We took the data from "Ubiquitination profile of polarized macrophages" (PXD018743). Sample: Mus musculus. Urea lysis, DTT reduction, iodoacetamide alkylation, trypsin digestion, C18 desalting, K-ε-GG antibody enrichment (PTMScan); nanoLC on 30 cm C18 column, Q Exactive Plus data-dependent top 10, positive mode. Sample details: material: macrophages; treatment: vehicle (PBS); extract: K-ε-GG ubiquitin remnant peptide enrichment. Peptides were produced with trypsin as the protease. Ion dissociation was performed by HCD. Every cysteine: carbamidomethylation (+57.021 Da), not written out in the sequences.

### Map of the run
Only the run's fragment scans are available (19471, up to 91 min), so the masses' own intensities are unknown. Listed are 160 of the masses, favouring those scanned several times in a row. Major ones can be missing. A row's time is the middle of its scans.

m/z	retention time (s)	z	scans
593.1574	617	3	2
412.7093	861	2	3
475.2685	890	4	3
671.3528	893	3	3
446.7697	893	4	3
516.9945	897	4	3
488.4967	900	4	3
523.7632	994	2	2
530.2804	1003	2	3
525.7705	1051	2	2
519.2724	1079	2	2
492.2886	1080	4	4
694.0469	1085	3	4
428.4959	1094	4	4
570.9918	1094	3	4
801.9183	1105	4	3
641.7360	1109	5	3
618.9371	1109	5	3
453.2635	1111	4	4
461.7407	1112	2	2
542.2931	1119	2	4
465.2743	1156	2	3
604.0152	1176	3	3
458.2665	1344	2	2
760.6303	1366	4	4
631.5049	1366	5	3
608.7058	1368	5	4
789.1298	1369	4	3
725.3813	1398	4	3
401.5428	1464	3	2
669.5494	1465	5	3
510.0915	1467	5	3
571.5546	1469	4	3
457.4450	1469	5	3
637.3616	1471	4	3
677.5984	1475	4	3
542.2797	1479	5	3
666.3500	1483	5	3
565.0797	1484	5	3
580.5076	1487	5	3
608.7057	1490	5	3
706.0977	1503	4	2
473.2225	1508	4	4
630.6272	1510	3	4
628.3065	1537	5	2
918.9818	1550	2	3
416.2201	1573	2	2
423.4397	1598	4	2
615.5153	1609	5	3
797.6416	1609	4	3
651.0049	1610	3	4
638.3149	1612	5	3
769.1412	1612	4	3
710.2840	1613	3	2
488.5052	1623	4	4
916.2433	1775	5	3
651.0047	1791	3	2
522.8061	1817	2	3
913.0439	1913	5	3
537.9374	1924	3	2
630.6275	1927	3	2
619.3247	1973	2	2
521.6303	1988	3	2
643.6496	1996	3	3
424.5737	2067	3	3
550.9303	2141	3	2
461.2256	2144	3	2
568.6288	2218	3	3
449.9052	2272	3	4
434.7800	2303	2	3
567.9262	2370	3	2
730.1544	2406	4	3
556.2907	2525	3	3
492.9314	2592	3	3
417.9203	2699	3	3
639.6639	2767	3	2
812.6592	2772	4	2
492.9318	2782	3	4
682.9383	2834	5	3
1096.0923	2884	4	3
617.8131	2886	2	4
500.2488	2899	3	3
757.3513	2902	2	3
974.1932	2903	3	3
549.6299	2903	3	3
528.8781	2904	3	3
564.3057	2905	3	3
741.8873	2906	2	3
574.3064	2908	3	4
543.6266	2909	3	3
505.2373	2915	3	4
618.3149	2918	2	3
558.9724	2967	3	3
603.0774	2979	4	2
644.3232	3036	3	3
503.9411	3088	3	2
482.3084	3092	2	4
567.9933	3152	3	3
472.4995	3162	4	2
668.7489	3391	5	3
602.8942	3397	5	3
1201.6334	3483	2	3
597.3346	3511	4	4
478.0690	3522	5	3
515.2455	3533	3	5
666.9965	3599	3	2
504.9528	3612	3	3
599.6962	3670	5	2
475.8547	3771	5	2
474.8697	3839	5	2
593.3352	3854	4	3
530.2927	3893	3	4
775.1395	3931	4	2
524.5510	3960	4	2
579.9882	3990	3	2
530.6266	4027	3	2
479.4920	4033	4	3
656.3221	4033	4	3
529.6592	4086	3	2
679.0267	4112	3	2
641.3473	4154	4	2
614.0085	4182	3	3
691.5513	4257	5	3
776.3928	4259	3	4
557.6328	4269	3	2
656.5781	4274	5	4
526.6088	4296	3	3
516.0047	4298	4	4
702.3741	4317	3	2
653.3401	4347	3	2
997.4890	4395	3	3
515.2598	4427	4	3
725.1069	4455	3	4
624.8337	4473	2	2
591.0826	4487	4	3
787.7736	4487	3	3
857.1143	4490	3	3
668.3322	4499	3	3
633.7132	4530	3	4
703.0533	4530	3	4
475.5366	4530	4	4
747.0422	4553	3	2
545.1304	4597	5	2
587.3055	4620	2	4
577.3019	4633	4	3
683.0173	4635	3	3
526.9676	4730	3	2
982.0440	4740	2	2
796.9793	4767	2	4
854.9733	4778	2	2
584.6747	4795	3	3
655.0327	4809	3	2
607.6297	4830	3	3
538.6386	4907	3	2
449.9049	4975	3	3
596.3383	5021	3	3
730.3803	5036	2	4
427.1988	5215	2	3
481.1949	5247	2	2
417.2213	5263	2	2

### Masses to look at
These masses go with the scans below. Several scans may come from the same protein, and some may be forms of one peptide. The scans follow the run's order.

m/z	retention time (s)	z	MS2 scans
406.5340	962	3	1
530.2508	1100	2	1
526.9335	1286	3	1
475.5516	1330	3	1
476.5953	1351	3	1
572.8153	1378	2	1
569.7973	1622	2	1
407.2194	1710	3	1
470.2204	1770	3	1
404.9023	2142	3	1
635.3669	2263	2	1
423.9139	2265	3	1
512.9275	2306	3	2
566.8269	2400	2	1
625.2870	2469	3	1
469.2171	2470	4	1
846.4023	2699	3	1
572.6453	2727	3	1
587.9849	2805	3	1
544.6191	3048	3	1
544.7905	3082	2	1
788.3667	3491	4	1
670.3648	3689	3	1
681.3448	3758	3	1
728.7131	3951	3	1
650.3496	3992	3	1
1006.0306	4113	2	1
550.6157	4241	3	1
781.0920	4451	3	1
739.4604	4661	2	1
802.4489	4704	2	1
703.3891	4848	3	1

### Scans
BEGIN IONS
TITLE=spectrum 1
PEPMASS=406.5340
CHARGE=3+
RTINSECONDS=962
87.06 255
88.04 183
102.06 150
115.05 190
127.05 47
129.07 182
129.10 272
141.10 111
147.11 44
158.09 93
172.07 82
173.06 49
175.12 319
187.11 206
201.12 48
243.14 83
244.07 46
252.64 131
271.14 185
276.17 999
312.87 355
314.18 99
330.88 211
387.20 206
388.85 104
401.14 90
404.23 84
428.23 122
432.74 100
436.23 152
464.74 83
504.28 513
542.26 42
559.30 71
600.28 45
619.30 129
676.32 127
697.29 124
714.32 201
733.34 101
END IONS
Assignments: 276.17 [y2+] | 504.28 [y4+] | 175.12 [y1+] | 87.06 [N immonium] | 387.20 [y3-H2O+] | 714.32 [b7+] | 115.05 [int(GG)] | 88.04 [D immonium] | 102.06 [E immonium] | 252.64 [y4++] | 619.30 [y5+] | 676.32 [y6+] | 697.29 [b7-NH3+] | 428.23 [b3+] | 733.34 [y7+] | 314.18 [b2+] | 158.09 [y1-NH3+] | 172.07 [int(NG)] | 173.06 [int(GD)] | 542.26 [b5+]
Assignment: AK(gg)NGGGDVETR
P(correct): 99%
Other contenders: none in contention

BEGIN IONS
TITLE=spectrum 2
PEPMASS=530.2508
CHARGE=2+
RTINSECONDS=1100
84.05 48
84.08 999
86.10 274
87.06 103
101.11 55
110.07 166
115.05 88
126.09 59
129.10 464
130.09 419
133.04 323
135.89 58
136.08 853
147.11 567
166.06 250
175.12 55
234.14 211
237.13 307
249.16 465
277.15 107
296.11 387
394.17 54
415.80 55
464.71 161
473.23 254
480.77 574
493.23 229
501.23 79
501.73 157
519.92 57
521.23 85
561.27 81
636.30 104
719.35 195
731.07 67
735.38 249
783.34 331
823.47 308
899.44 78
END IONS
Assignments: 84.08 [K-NH3 immonium] | 136.08 [Y immonium] | 147.11 [y1+] | 249.16 [a2+] | 129.10 [y1-H2O+] | 130.09 [y1-NH3+] | 783.34 [y5+] | 133.04 [C(cam) immonium] | 86.10 [L/I immonium] | 719.35 [y5-CH4SO+] | 277.15 [b2+] | 101.11 [K immonium] | 394.17 [y3+]
Assignment: YLM(ox)K(gg)SCK
P(correct): 95%
Other contenders: none in contention

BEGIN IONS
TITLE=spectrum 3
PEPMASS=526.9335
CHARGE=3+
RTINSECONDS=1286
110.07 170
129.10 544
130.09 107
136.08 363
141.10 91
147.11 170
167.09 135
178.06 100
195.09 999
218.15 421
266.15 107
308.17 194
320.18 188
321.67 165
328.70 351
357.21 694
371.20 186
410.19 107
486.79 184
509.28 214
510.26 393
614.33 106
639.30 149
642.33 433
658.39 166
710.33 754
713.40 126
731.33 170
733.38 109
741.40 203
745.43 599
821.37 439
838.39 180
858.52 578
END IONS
Assignments: 710.33 [y6+] | 129.10 [y1-H2O+] | 821.37 [y7-NH3+] | 642.33 [b4+] | 218.15 [y2+] | 510.26 [y4+] | 136.08 [Y immonium] | 741.40 [b5+] | 371.20 [b5++] | 838.39 [y7+] | 147.11 [y1+] | 321.67 [b4++] | 639.30 [y5+] | 713.40 [a5+] | 130.09 [y1-NH3+] | 614.33 [a4+]
Assignment: K(gg)RDQVQAEYEAK
P(correct): 99%
Other contenders: none in contention

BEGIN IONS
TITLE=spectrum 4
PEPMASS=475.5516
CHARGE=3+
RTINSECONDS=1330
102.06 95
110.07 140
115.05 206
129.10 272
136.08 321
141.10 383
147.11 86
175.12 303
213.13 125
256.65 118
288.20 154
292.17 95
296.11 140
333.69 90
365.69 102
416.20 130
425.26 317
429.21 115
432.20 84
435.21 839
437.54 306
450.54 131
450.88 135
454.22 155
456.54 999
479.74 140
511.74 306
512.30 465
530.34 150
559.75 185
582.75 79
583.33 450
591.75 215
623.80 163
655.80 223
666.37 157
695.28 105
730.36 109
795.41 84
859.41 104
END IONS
Assignments: 512.30 [y4+] | 583.33 [y5+] | 136.08 [Y immonium] | 425.26 [y3+] | 511.74 [y8++] | 175.12 [y1+] | 591.75 [y9++] | 559.75 [y9-CH4SO++] | 666.37 [y6-CH4SO+] | 454.22 [precursor-CH4SO+++] | 288.20 [y2+] | 110.07 [H immonium] | 479.74 [y8-CH4SO++] | 213.13 [y3++] | 256.65 [y4++] | 730.36 [y6+] | 695.28 [b4+] | 859.41 [y7+] | 365.69 [y6++] | 102.06 [E immonium] | 292.17 [y5++] | 333.69 [y6-CH4SO++] | 795.41 [y7-CH4SO+] | 582.75 [y9-H2O++]
Assignment: K(gg)CYEM(ox)ASHLR
P(correct): 99%
Other contenders: none in contention

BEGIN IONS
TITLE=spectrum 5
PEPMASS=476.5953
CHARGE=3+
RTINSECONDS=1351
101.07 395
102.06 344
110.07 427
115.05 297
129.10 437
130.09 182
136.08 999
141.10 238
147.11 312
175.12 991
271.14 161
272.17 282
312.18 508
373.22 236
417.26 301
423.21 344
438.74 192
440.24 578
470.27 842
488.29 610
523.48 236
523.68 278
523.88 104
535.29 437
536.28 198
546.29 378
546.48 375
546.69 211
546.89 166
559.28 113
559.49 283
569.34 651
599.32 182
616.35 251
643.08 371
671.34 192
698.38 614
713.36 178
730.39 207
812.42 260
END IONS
Assignments: 175.12 [y1+] | 470.27 [b4+] | 569.34 [b5+] | 698.38 [b6+] | 488.29 [y3+] | 101.07 [Q immonium] | 102.06 [E immonium] | 417.26 [y2+] | 812.42 [b7+] | 616.35 [y4+] | 730.39 [y5+] | 599.32 [y4-NH3+] | 713.36 [y5-NH3+]
Assignment: ARLEVENQAK(gg)R
P(correct): 99%
Other contenders: none in contention

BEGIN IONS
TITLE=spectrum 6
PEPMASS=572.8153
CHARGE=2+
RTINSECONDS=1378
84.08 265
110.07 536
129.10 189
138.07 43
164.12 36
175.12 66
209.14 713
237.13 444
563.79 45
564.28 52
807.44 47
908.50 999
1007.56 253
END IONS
Assignments: 908.50 [y7+] | 209.14 [a2+] | 110.07 [H immonium] | 237.13 [b2+] | 1007.56 [y8+] | 175.12 [y1+] | 807.44 [y6+]
Assignment: HVTGGYK(gg)LR
P(correct): 90%
Other contenders: none in contention

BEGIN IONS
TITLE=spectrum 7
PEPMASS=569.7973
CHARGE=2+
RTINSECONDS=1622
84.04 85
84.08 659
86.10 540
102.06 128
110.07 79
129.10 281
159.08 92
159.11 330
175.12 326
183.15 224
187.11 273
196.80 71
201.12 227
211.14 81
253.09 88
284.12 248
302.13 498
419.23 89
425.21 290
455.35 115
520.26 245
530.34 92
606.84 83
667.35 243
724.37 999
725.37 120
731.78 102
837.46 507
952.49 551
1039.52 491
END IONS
Assignments: 724.37 [y5+] | 952.49 [y7+] | 86.10 [L/I immonium] | 837.46 [y6+] | 302.13 [b3+] | 1039.52 [y8+] | 159.11 [a2+] | 175.12 [y1+] | 425.21 [y3+] | 187.11 [b2+] | 284.12 [b3-H2O+] | 520.26 [y8++] | 667.35 [y4+] | 419.23 [y6++]
Assignment: VSDLGK(gg)SYR
P(correct): 99%
Other contenders: none in contention

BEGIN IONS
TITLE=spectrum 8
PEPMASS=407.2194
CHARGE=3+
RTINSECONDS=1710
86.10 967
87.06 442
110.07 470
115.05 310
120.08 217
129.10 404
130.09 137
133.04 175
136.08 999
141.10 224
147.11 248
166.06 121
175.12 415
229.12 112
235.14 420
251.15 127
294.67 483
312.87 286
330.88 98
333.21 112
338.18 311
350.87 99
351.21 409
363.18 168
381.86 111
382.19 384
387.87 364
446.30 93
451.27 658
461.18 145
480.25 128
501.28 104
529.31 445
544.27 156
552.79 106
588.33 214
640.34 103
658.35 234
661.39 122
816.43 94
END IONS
Assignments: 136.08 [Y immonium] | 86.10 [L/I immonium] | 529.31 [y5+] | 235.14 [a2+] | 175.12 [y1+] | 658.35 [y6+] | 640.34 [y6-H2O+]
Assignment: YVGK(gg)EPSGLR
P(correct): 90%
Other contenders: none in contention

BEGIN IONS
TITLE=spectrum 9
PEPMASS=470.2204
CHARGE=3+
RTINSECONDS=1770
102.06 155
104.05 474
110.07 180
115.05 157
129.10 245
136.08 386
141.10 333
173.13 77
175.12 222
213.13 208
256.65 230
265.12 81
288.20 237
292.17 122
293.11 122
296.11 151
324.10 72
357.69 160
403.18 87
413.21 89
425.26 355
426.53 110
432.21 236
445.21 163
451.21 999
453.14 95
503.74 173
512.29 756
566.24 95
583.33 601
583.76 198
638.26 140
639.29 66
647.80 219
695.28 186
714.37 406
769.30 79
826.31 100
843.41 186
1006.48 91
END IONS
Compared with scan 4, this peptide measures about 15.99 Da lighter. Shared peaks include that scan's y1+, y2+, y3+, y3++, y4+, y4++, y5+ and y5++. Moved by the same mass, divided by the ion's charge: scan 4's y6+ to 714.37, y6++ to 357.69, y7+ to 843.41, y8++ to 503.74, y9++ to 583.76.
Assignments: 512.29 [y4+] | 583.33 [y5+] | 104.05 [M immonium] | 714.37 [y6+] | 136.08 [Y immonium] | 425.26 [y3+] | 288.20 [y2+] | 256.65 [y4++] | 175.12 [y1+] | 213.13 [y3++] | 583.76 [y9++] | 695.28 [b4+] | 843.41 [y7+] | 110.07 [H immonium] | 503.74 [y8++] | 357.69 [y6++] | 102.06 [E immonium] | 296.11 [int(CY-CO)] | 292.17 [y5++] | 293.11 [int(YE)] | 566.24 [b3+] | 453.14 [int(CYE)] | 1006.48 [y8+] | 413.21 [y7-H2O++] | 403.18 [b2+] | 265.12 [int(YE-CO)] | 324.10 [int(CY)]
Assignment: K(gg)CYEMASHLR
P(correct): 99%
Other contenders: none in contention

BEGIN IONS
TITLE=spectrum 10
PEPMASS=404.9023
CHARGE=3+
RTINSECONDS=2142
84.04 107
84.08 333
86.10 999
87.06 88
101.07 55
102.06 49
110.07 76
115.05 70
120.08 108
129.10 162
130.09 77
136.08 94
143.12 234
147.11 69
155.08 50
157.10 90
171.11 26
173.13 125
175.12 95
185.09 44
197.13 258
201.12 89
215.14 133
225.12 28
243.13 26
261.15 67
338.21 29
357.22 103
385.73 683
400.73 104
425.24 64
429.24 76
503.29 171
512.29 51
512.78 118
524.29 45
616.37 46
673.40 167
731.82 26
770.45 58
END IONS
Assignments: 86.10 [L/I immonium] | 385.73 [y6++] | 84.08 [K-NH3 immonium] | 143.12 [int(GI-CO)] | 503.29 [y3+] | 673.40 [y5+] | 129.10 [y1-H2O+] | 215.14 [a2+] | 173.13 [int(LS-CO)] | 84.04 [E-H2O immonium] | 157.10 [int(SP-CO)] | 201.12 [int(LS)] | 87.06 [N immonium] | 130.09 [y1-NH3+] | 429.24 [y7++] | 147.11 [y1+] | 261.15 [y2+] | 425.24 [b4-H2O+] | 770.45 [y6+] | 155.08 [int(PG)] | 102.06 [a1+] | 616.37 [y4+] | 185.09 [int(SP)] | 338.21 [b3-H2O+] | 225.12 [b2-H2O+] | 171.11 [int(GI)] | 243.13 [b2+]
Assignment: ELLSPGIK(gg)NK
P(correct): 99%
Other contenders: none in contention

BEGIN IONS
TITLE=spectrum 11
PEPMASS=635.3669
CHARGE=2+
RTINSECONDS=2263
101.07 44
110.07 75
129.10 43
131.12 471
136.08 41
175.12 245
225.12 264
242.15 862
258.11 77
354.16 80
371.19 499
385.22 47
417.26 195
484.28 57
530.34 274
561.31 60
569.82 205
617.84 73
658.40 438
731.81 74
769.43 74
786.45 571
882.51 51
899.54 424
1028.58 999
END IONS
Assignments: 1028.58 [y7+] | 242.15 [b2+] | 786.45 [y5+] | 371.19 [b3+] | 658.40 [y4+] | 899.54 [y6+] | 530.34 [y3+] | 225.12 [b2-NH3+] | 175.12 [y1+] | 569.82 [y8-H2O++] | 417.26 [y2+] | 354.16 [b3-NH3+] | 258.11 [int(QE)] | 769.43 [y5-NH3+] | 484.28 [b4+] | 882.51 [y6-NH3+] | 385.22 [y5-NH3++] | 101.07 [Q immonium]
Assignment: LQELQQLK(gg)R
P(correct): 99%
Other contenders: none in contention

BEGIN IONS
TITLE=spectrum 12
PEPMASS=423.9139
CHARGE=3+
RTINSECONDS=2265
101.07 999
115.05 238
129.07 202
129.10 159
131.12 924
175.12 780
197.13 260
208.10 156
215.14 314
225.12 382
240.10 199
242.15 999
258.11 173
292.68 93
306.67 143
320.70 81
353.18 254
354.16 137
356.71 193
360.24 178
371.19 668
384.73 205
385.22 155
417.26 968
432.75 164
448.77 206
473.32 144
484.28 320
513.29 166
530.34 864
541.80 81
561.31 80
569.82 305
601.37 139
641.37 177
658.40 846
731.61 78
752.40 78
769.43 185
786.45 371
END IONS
The same neutral mass as scan 11, in a different charge state and at about the same time. Recurring here: scan 11's b2+, b3+, b4+, y1+, y2+, y3+, y4+ and y5+.
Assignments: 242.15 [b2+] | 101.07 [Q immonium] | 417.26 [y2+] | 530.34 [y3+] | 658.40 [y4+] | 175.12 [y1+] | 371.19 [b3+] | 225.12 [b2-NH3+] | 786.45 [y5+] | 484.28 [b4+] | 569.82 [y8-H2O++] | 353.18 [b3-H2O+] | 240.10 [int(QE-H2O)] | 769.43 [y5-NH3+] | 641.37 [y4-NH3+] | 258.11 [int(QE)] | 385.22 [y5-NH3++] | 354.16 [b3-NH3+]
Assignment: LQELQQLK(gg)R
P(correct): 99%
Other contenders: none in contention

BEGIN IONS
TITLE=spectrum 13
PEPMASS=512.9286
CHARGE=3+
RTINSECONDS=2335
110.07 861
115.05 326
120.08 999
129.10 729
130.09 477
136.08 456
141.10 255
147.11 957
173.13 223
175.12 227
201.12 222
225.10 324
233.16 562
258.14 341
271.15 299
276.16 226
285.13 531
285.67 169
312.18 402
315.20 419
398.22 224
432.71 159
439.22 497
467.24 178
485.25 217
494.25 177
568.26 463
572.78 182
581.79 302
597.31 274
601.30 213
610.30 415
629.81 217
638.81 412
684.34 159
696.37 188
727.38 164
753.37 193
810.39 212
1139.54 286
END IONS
Assignments: 120.08 [F immonium] | 147.11 [y1+] | 110.07 [H immonium] | 129.10 [y1-H2O+] | 233.16 [a2+] | 285.13 [int(FH)] | 439.22 [y3+] | 130.09 [y1-NH3+] | 568.26 [y4+] | 136.08 [Y immonium] | 638.81 [y9++] | 258.14 [y2-H2O+] | 225.10 [int(HS)] | 276.16 [y2+] | 398.22 [b3+] | 173.13 [int(SL-CO)] | 201.12 [int(SL)] | 629.81 [y9-H2O++] | 485.25 [b4+] | 810.39 [y5+] | 467.24 [b4-H2O+] | 727.38 [b6+]
Assignment: LFHSLEK(gg)EYEK
P(correct): 99%
Other contenders: none in contention

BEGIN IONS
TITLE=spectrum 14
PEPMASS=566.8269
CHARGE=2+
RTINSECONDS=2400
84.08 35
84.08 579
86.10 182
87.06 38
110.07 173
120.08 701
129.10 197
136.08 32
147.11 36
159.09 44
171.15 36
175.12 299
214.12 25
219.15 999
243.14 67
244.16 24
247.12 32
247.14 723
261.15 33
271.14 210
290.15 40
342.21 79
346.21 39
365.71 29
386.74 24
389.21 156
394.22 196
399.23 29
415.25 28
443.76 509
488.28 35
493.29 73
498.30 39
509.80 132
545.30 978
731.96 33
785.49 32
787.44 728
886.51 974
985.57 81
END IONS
Assignments: 219.15 [a2+] | 545.30 [y5+] | 886.51 [y7+] | 787.44 [y6+] | 247.14 [b2+] | 120.08 [F immonium] | 443.76 [y7++] | 175.12 [y1+] | 394.22 [y6++] | 389.21 [y3+] | 985.57 [y8+] | 342.21 [int(VK(gg))] | 493.29 [y8++] | 290.15 [y2+] | 346.21 [b3+] | 498.30 [int(VVK(gg)G)] | 488.28 [y4+] | 399.23 [int(VK(gg)G)]
Assignment: FVVK(gg)GVVDR
P(correct): 99%
Other contenders: none in contention

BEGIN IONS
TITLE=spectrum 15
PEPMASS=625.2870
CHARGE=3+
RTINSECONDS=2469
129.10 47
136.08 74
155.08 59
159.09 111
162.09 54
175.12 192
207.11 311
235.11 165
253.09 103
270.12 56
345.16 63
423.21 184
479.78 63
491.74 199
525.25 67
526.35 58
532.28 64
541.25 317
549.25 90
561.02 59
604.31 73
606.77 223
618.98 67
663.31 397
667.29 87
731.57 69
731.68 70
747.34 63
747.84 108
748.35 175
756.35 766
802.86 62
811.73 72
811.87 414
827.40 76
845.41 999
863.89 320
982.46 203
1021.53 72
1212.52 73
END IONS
Assignments: 845.41 [y6+] | 756.35 [y11++] | 811.87 [y12-NH3++] | 663.31 [y10++] | 863.89 [y13++] | 207.11 [a2+] | 606.77 [y9++] | 982.46 [y7+] | 491.74 [y7++] | 175.12 [y1+] | 423.21 [y6++] | 748.35 [y5+] | 235.11 [b2+] | 159.09 [W immonium] | 747.84 [y11-NH3++] | 253.09 [int(DH)] | 549.25 [b4+] | 827.40 [y6-H2O+] | 1212.52 [y9+] | 532.28 [y3+] | 345.16 [b3-H2O+] | 747.34 [y11-H2O++]
Assignment: FSQWLDDHPSEK(gg)DR
P(correct): 99%
Other contenders: none in contention

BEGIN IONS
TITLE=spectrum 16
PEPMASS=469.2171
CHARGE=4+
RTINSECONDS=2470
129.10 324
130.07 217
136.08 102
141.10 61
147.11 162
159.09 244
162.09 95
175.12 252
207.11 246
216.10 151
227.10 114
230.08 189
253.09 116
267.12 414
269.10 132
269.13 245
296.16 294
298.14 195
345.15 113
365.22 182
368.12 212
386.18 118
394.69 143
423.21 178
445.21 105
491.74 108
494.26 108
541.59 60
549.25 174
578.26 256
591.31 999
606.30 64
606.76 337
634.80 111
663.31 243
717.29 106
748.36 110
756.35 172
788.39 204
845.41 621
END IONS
The same neutral mass as scan 15, in a different charge state and at about the same time. Recurring here: scan 15's y1+, y5+, y6+, y6++, y7++, y9++, y10++ and y11++.
Assignments: 845.41 [y6+] | 606.76 [y9++] | 175.12 [y1+] | 207.11 [a2+] | 159.09 [W immonium] | 663.31 [y10++] | 368.12 [int(DDH)] | 423.21 [y6++] | 549.25 [b4+] | 756.35 [y11++] | 345.15 [b3-H2O+] | 748.36 [y5+] | 491.74 [y7++]
Assignment: FSQWLDDHPSEK(gg)DR
P(correct): 99%
Other contenders: none in contention

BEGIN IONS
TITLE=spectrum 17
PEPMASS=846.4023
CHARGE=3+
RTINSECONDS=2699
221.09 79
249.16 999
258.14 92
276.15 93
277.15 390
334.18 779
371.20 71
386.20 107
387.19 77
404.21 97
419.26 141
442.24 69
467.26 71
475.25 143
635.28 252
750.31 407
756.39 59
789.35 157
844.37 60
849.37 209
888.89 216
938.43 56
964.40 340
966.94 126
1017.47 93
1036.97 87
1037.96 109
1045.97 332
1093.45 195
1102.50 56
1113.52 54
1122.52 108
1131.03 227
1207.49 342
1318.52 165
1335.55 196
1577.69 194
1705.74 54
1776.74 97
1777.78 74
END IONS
Assignments: 249.16 [a2+] | 334.18 [b3+] | 750.31 [y6+] | 277.15 [b2+] | 1207.49 [y10+] | 964.40 [y8+] | 1045.97 [y18++] | 635.28 [y5+] | 1131.03 [y20++] | 888.89 [y14++] | 849.37 [y7+] | 1335.55 [y11+] | 1093.45 [y9+] | 1577.69 [y12+] | 1318.52 [y11-NH3+] | 789.35 [y12++] | 475.25 [y4+] | 966.94 [y16++] | 1122.52 [b20-H2O++] | 386.20 [y3-H2O+] | 404.21 [y3+] | 276.15 [y2+] | 1017.47 [y17++] | 258.14 [y2-H2O+] | 1036.97 [y18-H2O++] | 221.09 [int(YG)] | 387.19 [y3-NH3+] | 371.20 [int(QK(gg))] | 442.24 [int(AQK(gg))] | 844.37 [y13-H2O++] | 938.43 [y15++] | 1705.74 [y13+]
Assignment: LYGLGTGVAQK(gg)QNEDVDCAQEK
P(correct): 99%
Other contenders: none in contention

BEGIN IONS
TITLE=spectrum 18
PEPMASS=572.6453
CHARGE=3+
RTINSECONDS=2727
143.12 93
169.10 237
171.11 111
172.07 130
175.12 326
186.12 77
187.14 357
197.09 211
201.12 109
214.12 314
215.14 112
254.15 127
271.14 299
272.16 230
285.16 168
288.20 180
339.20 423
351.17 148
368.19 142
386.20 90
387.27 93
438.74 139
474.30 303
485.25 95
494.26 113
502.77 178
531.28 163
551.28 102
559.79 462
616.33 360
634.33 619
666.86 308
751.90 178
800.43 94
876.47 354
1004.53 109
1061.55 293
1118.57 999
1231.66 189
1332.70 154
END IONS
Assignments: 1118.57 [y9+] | 634.33 [y5+] | 559.79 [y9++] | 616.33 [y10++] | 187.14 [int(LT-CO)] | 876.47 [y6+] | 175.12 [y1+] | 214.12 [b2+] | 666.86 [y11++] | 474.30 [y4+] | 271.14 [b3+] | 1061.55 [y8+] | 272.16 [int(GLT)] | 197.09 [b2-NH3+] | 1231.66 [y10+] | 288.20 [y2+] | 751.90 [y13++] | 502.77 [y7++] | 285.16 [int(NGL)] | 531.28 [y8++] | 1332.70 [y11+] | 438.74 [y6++] | 172.07 [int(NG)] | 254.15 [int(GLT-H2O)] | 494.26 [y7-NH3++] | 215.14 [int(LT)] | 171.11 [int(GL)] | 1004.53 [y7+] | 551.28 [y9-NH3++] | 485.25 [int(GGQK(gg))] | 143.12 [int(GL-CO)] | 387.27 [y3+] | 386.20 [int(NGLT)] | 186.12 [a2+]
Assignment: VNGLTLGGQK(gg)CSVIR
P(correct): 99%
Other contenders: none in contention

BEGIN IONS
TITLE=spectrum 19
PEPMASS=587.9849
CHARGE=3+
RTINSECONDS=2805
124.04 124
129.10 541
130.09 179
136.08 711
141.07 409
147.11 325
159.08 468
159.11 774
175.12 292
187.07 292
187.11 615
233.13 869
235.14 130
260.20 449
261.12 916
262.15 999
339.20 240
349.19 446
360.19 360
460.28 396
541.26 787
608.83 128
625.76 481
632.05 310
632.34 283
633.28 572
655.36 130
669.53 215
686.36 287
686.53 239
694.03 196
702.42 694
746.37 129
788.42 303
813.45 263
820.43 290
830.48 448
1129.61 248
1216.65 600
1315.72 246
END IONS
Assignments: 159.11 [a2+] | 136.08 [Y immonium] | 702.42 [y5+] | 187.11 [b2+] | 1216.65 [y10+] | 129.10 [y1-H2O+] | 260.20 [y2+] | 830.48 [y6+] | 460.28 [y4+] | 360.19 [int(PYV)] | 147.11 [y1+] | 788.42 [y13++] | 813.45 [y6-NH3+] | 1129.61 [y9+] | 1315.72 [y11+] | 130.09 [y1-NH3+] | 608.83 [y10++]
Assignment: VSPYVSGEIQK(gg)AEIK
P(correct): 99%
Other contenders: none in contention

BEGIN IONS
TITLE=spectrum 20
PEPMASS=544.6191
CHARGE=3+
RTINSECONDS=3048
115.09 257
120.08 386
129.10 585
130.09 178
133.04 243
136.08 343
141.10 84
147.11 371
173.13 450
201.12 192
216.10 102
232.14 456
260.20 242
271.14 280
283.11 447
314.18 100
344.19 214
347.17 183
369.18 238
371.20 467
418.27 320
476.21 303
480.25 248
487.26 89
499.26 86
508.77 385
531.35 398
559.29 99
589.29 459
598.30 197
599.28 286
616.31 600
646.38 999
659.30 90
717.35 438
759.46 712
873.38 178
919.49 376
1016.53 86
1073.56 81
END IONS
Assignments: 646.38 [y6+] | 759.46 [y7+] | 616.31 [b5+] | 129.10 [y1-H2O+] | 531.35 [y5+] | 508.77 [y9++] | 919.49 [y8+] | 147.11 [y1+] | 418.27 [y4+] | 599.28 [b5-NH3+] | 271.14 [b4-H2O++] | 133.04 [C(cam) immonium] | 260.20 [y2+] | 344.19 [b2+] | 598.30 [b5-H2O+] | 201.12 [y4-NH3++] | 873.38 [b7+] | 130.09 [y1-NH3+] | 216.10 [int(SQ)] | 559.29 [b4+] | 1016.53 [y9+] | 1073.56 [y10+]
Assignment: TK(gg)SQGPCLDISALK
P(correct): 99%
Other contenders: none in contention

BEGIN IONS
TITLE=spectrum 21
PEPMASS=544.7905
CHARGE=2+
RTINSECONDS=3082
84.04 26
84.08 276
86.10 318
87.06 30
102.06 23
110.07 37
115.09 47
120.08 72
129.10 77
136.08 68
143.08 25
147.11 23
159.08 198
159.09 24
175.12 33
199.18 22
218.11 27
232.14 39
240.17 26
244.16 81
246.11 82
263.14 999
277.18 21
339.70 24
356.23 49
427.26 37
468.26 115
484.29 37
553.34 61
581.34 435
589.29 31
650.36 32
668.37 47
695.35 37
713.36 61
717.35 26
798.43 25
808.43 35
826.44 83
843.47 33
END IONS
Assignments: 263.14 [y2+] | 581.34 [int(PGAK(gg)I)] | 86.10 [L/I immonium] | 159.08 [b2+] | 468.26 [int(PGAK(gg))] | 826.44 [b8+] | 246.11 [b3+] | 120.08 [F immonium] | 713.36 [b7+] | 356.23 [int(K(gg)I)] | 427.26 [int(AK(gg)I)] | 484.29 [int(GAK(gg)I)] | 695.35 [b7-H2O+] | 808.43 [b8-H2O+] | 843.47 [y7+] | 218.11 [a3+]
Assignment: TGSPGAK(gg)IPF
P(correct): 60%
Other contenders: another sequence or form (40%)

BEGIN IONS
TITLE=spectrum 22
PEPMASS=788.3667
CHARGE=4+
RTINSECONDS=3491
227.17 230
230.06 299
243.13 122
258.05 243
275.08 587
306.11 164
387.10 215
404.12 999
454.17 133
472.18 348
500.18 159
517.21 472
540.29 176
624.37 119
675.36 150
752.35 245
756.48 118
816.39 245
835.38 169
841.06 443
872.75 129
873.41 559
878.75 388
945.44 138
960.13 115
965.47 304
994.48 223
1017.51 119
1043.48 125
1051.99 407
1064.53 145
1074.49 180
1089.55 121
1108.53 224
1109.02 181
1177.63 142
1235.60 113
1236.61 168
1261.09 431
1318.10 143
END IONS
Assignments: nothing assigned
Assignment: no reliable match

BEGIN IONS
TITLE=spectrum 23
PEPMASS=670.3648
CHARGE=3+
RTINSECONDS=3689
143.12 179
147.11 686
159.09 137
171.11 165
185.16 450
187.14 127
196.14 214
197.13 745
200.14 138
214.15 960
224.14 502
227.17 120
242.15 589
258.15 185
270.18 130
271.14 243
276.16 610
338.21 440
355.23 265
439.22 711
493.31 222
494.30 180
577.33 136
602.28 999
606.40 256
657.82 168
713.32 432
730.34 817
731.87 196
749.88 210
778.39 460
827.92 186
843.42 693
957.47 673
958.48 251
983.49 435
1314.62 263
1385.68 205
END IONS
Assignments: 602.28 [y4+] | 214.15 [a2+] | 730.34 [y5+] | 439.22 [y3+] | 843.42 [y6+] | 147.11 [y1+] | 957.47 [y7+] | 276.16 [y2+] | 242.15 [b2+] | 224.14 [b2-H2O+] | 778.39 [y12++] | 338.21 [b3-NH3+] | 713.32 [y5-NH3+] | 355.23 [b3+] | 606.40 [b6-H2O+] | 493.31 [b5-H2O+] | 749.88 [y11++] | 1385.68 [y10+] | 827.92 [y13++] | 258.15 [y2-H2O+] | 494.30 [b5-NH3+] | 143.12 [int(GL-CO)] | 657.82 [y9++] | 171.11 [int(GL)] | 270.18 [int(LVG)] | 227.17 [int(LL)]
Assignment: QLLVGLADK(gg)NIQYYEK
P(correct): 99%
Other contenders: none in contention

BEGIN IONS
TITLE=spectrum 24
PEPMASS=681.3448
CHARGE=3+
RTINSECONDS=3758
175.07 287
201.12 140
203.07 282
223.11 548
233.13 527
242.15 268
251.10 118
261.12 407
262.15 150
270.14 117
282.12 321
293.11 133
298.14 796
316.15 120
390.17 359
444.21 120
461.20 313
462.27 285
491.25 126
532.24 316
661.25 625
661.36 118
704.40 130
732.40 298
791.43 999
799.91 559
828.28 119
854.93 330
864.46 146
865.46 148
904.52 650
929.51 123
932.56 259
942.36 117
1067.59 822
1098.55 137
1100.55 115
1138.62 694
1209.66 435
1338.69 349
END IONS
Assignments: 791.43 [y6+] | 1067.59 [y8+] | 298.14 [b3-H2O+] | 1138.62 [y9+] | 904.52 [y7+] | 799.91 [y13++] | 233.13 [int(PY-CO)] | 1209.66 [y10+] | 261.12 [int(PY)] | 390.17 [int(PYE)] | 1338.69 [y11+] | 854.93 [y14-H2O++] | 532.24 [int(PYEAA)] | 461.20 [int(PYEA)] | 175.07 [a2+] | 462.27 [y4+] | 203.07 [b2+] | 242.15 [int(LQ)] | 262.15 [y2+] | 201.12 [int(SL)] | 293.11 [int(YE)] | 704.40 [y5+] | 444.21 [b4+] | 316.15 [b3+]
Assignment: DSLQPYEAAYLSK(gg)SLSR
P(correct): 99%
Other contenders: none in contention

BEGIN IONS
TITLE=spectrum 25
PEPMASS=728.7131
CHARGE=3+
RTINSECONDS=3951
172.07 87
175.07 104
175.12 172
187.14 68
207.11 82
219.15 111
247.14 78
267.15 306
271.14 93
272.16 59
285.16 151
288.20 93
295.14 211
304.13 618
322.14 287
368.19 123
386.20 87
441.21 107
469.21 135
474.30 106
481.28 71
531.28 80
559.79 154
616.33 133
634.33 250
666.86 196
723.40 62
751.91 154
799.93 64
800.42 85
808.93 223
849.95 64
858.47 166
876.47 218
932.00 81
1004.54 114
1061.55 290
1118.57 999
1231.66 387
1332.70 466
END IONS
Against scan 18, this peptide measures about 468.20 Da heavier. Shared peaks include that scan's y8++, y9+, y9++, y10+, y10++, y11+, y11++ and y13++.
Assignments: 1118.57 [y9+] | 304.13 [b3-H2O+] | 1332.70 [y11+] | 1231.66 [y10+] | 267.15 [int(FF-CO)] | 1061.55 [y8+] | 322.14 [b3+] | 634.33 [y5+] | 808.93 [y14++] | 876.47 [y6+] | 295.14 [int(FF)] | 666.86 [y11++] | 175.12 [y1+] | 858.47 [y15++] | 751.91 [y13++] | 559.79 [y9++] | 285.16 [int(NGL)] | 469.21 [b4+] | 616.33 [y10++] | 1004.54 [y7+] | 219.15 [int(FV-CO)] | 441.21 [a4+] | 474.30 [y4+] | 175.07 [b2+] | 288.20 [y2+] | 271.14 [int(VNG)] | 386.20 [int(NGLT)] | 172.07 [int(NG)] | 800.42 [y14-NH3++] | 932.00 [y16++] | 531.28 [y8++] | 247.14 [int(FV)] | 799.93 [y14-H2O++] | 849.95 [y15-NH3++] | 723.40 [y12++] | 272.16 [int(GLT)]
Assignment: SSFFVNGLTLGGQK(gg)CSVIR
P(correct): 99%
Other contenders: none in contention

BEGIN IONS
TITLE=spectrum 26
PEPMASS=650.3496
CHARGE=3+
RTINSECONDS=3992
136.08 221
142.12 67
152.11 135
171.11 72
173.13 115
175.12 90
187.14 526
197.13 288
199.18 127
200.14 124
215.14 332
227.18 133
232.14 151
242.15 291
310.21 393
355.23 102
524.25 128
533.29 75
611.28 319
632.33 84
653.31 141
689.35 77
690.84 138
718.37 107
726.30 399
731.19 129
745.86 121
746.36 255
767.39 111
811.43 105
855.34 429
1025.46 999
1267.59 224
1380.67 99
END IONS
Assignments: 1025.46 [y9+] | 187.14 [a2+] | 855.34 [y7+] | 726.30 [y6+] | 310.21 [b3-H2O+] | 215.14 [b2+] | 611.28 [y5+] | 242.15 [int(LQ)] | 197.13 [b2-H2O+] | 746.36 [y12-NH3++] | 1267.59 [y10+] | 136.08 [Y immonium] | 232.14 [y2+] | 690.84 [y11++] | 227.18 [int(LL)] | 524.25 [y4+] | 199.18 [int(LL-CO)] | 745.86 [y12-H2O++] | 355.23 [int(LLQ)] | 1380.67 [y11+] | 175.12 [y1+] | 171.11 [int(GL)]
Assignment: LTLLQLK(gg)GLEDSYEGR
P(correct): 99%
Other contenders: none in contention

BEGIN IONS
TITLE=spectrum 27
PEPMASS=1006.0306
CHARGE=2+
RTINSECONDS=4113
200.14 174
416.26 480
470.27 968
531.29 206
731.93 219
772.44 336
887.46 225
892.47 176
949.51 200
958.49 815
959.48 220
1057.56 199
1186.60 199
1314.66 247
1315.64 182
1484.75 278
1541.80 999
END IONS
Assignments: 1541.80 [y14+] | 470.27 [b3+] | 958.49 [y8+] | 416.26 [y3+] | 772.44 [y6+] | 1484.75 [y13+] | 1314.66 [y11+] | 887.46 [y7+] | 531.29 [y4+] | 1057.56 [y9+] | 1186.60 [y10+] | 892.47 [y15++] | 200.14 [a2+]
Assignment: NLK(gg)GGLQEVADQLDLQR
P(correct): 99%
Other contenders: none in contention

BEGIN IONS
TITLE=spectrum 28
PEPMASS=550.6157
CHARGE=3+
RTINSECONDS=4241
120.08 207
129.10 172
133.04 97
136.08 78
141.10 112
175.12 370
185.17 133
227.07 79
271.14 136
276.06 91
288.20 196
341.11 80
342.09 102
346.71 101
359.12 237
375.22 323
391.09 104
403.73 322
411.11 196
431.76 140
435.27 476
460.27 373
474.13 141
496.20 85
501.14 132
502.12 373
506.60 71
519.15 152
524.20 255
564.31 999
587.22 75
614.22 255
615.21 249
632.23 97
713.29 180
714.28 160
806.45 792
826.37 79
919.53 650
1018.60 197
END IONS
Assignments: 564.31 [y4+] | 806.45 [y5+] | 919.53 [y6+] | 435.27 [y3+] | 502.12 [b4-NH3+] | 460.27 [y6++] | 175.12 [y1+] | 403.73 [y5++] | 614.22 [b5-H2O+] | 615.21 [b5-NH3+] | 359.12 [b3+] | 120.08 [F immonium] | 1018.60 [y7+] | 288.20 [y2+] | 713.29 [b6-H2O+] | 714.28 [b6-NH3+] | 519.15 [b4+] | 501.14 [b4-H2O+] | 391.09 [int(DDC)] | 342.09 [b3-NH3+] | 133.04 [C(cam) immonium] | 632.23 [b5+] | 276.06 [int(DC)] | 341.11 [b3-H2O+] | 826.37 [b7-H2O+] | 227.07 [b2-NH3+]
Assignment: QDDCLVLK(gg)EFLR
P(correct): 99%
Other contenders: none in contention

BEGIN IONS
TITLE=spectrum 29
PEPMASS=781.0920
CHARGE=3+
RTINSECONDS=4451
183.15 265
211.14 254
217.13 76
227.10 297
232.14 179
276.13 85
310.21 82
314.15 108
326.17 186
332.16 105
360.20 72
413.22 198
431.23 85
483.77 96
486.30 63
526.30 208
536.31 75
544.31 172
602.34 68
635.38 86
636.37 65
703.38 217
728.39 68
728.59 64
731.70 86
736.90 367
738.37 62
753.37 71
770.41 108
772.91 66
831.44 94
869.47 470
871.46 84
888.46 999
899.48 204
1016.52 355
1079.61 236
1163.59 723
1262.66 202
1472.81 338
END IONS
Assignments: 888.46 [y7+] | 1163.59 [y9+] | 869.47 [b8+] | 736.90 [y12++] | 1016.52 [y8+] | 1472.81 [y12+] | 227.10 [int(PE)] | 183.15 [a2+] | 211.14 [b2+] | 1079.61 [b10+] | 703.38 [y5+] | 526.30 [b5-H2O+] | 899.48 [y15++] | 1262.66 [y10+] | 326.17 [int(VPE)] | 232.14 [y2+] | 544.31 [b5+] | 314.15 [int(PFS-H2O)] | 770.41 [b7+] | 332.16 [int(PFS)] | 831.44 [y6+] | 276.13 [int(FQ)] | 431.23 [int(PFSV)] | 310.21 [int(VPL)] | 536.31 [int(PEVPL)] | 360.20 [y3+] | 728.39 [y12-NH3++] | 602.34 [y4+]
Assignment: IPFSVPEVPLVFQGQTK(gg)QGR
P(correct): 99%
Other contenders: none in contention

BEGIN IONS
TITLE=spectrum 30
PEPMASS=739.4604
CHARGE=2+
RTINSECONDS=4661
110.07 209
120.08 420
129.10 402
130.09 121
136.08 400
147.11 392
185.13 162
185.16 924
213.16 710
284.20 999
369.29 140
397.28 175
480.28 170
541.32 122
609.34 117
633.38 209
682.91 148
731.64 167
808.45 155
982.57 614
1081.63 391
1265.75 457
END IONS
Assignments: 284.20 [b3+] | 185.16 [a2+] | 213.16 [b2+] | 982.57 [y8+] | 1265.75 [y11+] | 120.08 [F immonium] | 129.10 [y1-H2O+] | 136.08 [Y immonium] | 147.11 [y1+] | 1081.63 [y9+] | 633.38 [y11++] | 397.28 [b4+] | 480.28 [y4+] | 185.13 [int(AL)] | 682.91 [y12++] | 369.29 [a4+] | 541.32 [y9++] | 130.09 [y1-NH3+]
Assignment: LVALVNKFIGYLK
P(correct): 99%
Other contenders: none in contention

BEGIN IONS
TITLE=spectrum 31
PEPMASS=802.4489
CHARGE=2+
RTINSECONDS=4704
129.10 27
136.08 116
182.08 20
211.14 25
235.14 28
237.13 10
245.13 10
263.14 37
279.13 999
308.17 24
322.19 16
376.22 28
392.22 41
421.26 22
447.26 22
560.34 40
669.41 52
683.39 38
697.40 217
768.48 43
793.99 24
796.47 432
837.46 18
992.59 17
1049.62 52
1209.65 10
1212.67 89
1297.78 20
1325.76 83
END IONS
Assignments: 279.13 [y2+] | 796.47 [b7+] | 697.40 [b6+] | 136.08 [Y immonium] | 1212.67 [b11+] | 1325.76 [b12+] | 669.41 [a6+] | 1049.62 [b10+] | 768.48 [a7+] | 392.22 [y3+] | 560.34 [b5+] | 263.14 [b2+] | 376.22 [b3+] | 235.14 [a2+] | 211.14 [int(LP)] | 308.17 [int(AHV)] | 447.26 [b8++] | 421.26 [int(IAHV)] | 182.08 [y1+] | 992.59 [b9+] | 322.19 [int(IAH)] | 245.13 [b2-H2O+] | 237.13 [int(HV)]
Assignment: VYIIAHVPVGYLPY
P(correct): 99%
Other contenders: none in contention

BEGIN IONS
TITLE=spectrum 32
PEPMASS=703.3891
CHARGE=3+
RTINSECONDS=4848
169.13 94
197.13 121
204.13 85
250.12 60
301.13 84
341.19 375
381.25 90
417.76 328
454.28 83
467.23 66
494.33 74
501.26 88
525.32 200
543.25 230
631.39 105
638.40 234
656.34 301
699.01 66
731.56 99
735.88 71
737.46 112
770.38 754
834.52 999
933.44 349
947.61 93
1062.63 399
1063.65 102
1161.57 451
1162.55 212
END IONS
Assignments: 834.52 [y8+] | 770.38 [b6+] | 1161.57 [b9+] | 1062.63 [y10+] | 341.19 [y3+] | 933.44 [b7+] | 417.76 [y8++] | 656.34 [b5+] | 638.40 [y6+] | 543.25 [b4+] | 525.32 [y5+] | 197.13 [int(PV)] | 737.46 [y7+] | 631.39 [int(PVLAIH)] | 169.13 [int(PV-CO)] | 947.61 [y9+] | 381.25 [int(PVLA)] | 204.13 [y2+] | 301.13 [b2+] | 454.28 [y4+] | 494.33 [int(PVLAI)] | 735.88 [b12++] | 467.23 [b7++]
Assignment: HYELLNYIDLPVLAIHGK
P(correct): 99%
Other contenders: none in contention

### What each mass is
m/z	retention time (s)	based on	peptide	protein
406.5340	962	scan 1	AK(gg)NGGGDVETR	Ifi35
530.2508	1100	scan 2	YLM(ox)K(gg)SCK	Cnot8 (or a close relative)
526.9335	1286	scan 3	K(gg)RDQVQAEYEAK	Snx30
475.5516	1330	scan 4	K(gg)CYEM(ox)ASHLR	Pfn1
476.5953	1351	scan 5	ARLEVENQAK(gg)R	Cog5
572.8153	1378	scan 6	HVTGGYK(gg)LR	Snx30
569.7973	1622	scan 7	VSDLGK(gg)SYR	Cog5
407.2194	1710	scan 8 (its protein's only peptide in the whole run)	YVGK(gg)EPSGLR	Gls (rests on one peptide)
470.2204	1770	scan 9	K(gg)CYEMASHLR	Pfn1
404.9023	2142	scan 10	ELLSPGIK(gg)NK	Usp10
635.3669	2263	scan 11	LQELQQLK(gg)R	Ifi35
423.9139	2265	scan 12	LQELQQLK(gg)R	Ifi35
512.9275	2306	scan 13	LFHSLEK(gg)EYEK	Hook3
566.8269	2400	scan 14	FVVK(gg)GVVDR	Snx30
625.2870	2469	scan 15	FSQWLDDHPSEK(gg)DR	Cog5
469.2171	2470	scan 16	FSQWLDDHPSEK(gg)DR	Cog5
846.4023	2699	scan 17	LYGLGTGVAQK(gg)QNEDVDCAQEK	Cnot8
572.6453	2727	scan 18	VNGLTLGGQK(gg)CSVIR	Pfn1
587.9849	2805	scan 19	VSPYVSGEIQK(gg)AEIK	Ifi35
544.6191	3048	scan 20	TK(gg)SQGPCLDISALK	Fmnl1
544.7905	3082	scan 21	TGSPGAK(gg)IPF (uncertain)	Ifi35, if the peptide is right
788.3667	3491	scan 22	unlabelled	-
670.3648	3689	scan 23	QLLVGLADK(gg)NIQYYEK	Snx30
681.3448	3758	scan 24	DSLQPYEAAYLSK(gg)SLSR	Cog5
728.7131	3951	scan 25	SSFFVNGLTLGGQK(gg)CSVIR	Pfn1
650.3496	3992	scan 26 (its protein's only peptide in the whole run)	LTLLQLK(gg)GLEDSYEGR	Plbd2 (rests on one peptide)
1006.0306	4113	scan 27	NLK(gg)GGLQEVADQLDLQR	Cnot8
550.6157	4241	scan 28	QDDCLVLK(gg)EFLR	Fmnl1
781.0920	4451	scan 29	IPFSVPEVPLVFQGQTK(gg)QGR	Ifi35
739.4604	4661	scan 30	LVALVNKFIGYLK	Gapvd1
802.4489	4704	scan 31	VYIIAHVPVGYLPY	Smpdl3a
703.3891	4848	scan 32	HYELLNYIDLPVLAIHGK	Ddx18

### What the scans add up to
- Scans 1, 11, 12, 19 and 29: 4 peptides of Interferon-induced 35 kDa protein homolog (Ifi35, Q9D8C4). These scans cover residues 23-31, 41-60, 162-172 and 211-225 of its 286 residues. Scan 21 may belong here too.
- Scans 2, 17 and 27: 3 peptides of CCR4-NOT transcription complex subunit 8 (Cnot8, Q9D8X5). These scans cover residues 197-220 and 259-280 of its 292 residues. 1 of the peptides could also come from a close relative.
- Scans 3, 6, 14 and 23: 4 peptides of Sorting nexin-30 (Snx30, Q8CE50). These scans cover residues 159-167, 228-236, 343-354 and 403-418 of its 437 residues.
- Scans 4, 9, 18 and 25: 3 peptides of Profilin-1 (Pfn1, P62962). These scans cover residues 57-75 and 127-136 of its 140 residues.
- Scans 5, 7, 15, 16 and 24: 4 peptides of Conserved oligomeric Golgi complex subunit 5 (Cog5, Q8C0L8). These scans cover residues 204-214, 445-461, 709-717 and 774-787 of its 829 residues.
- Scans 20 and 28: 2 peptides of Formin-like protein 1 (Fmnl1, Q9JL26). These scans cover residues 678-691 and 931-942 of its 1094 residues.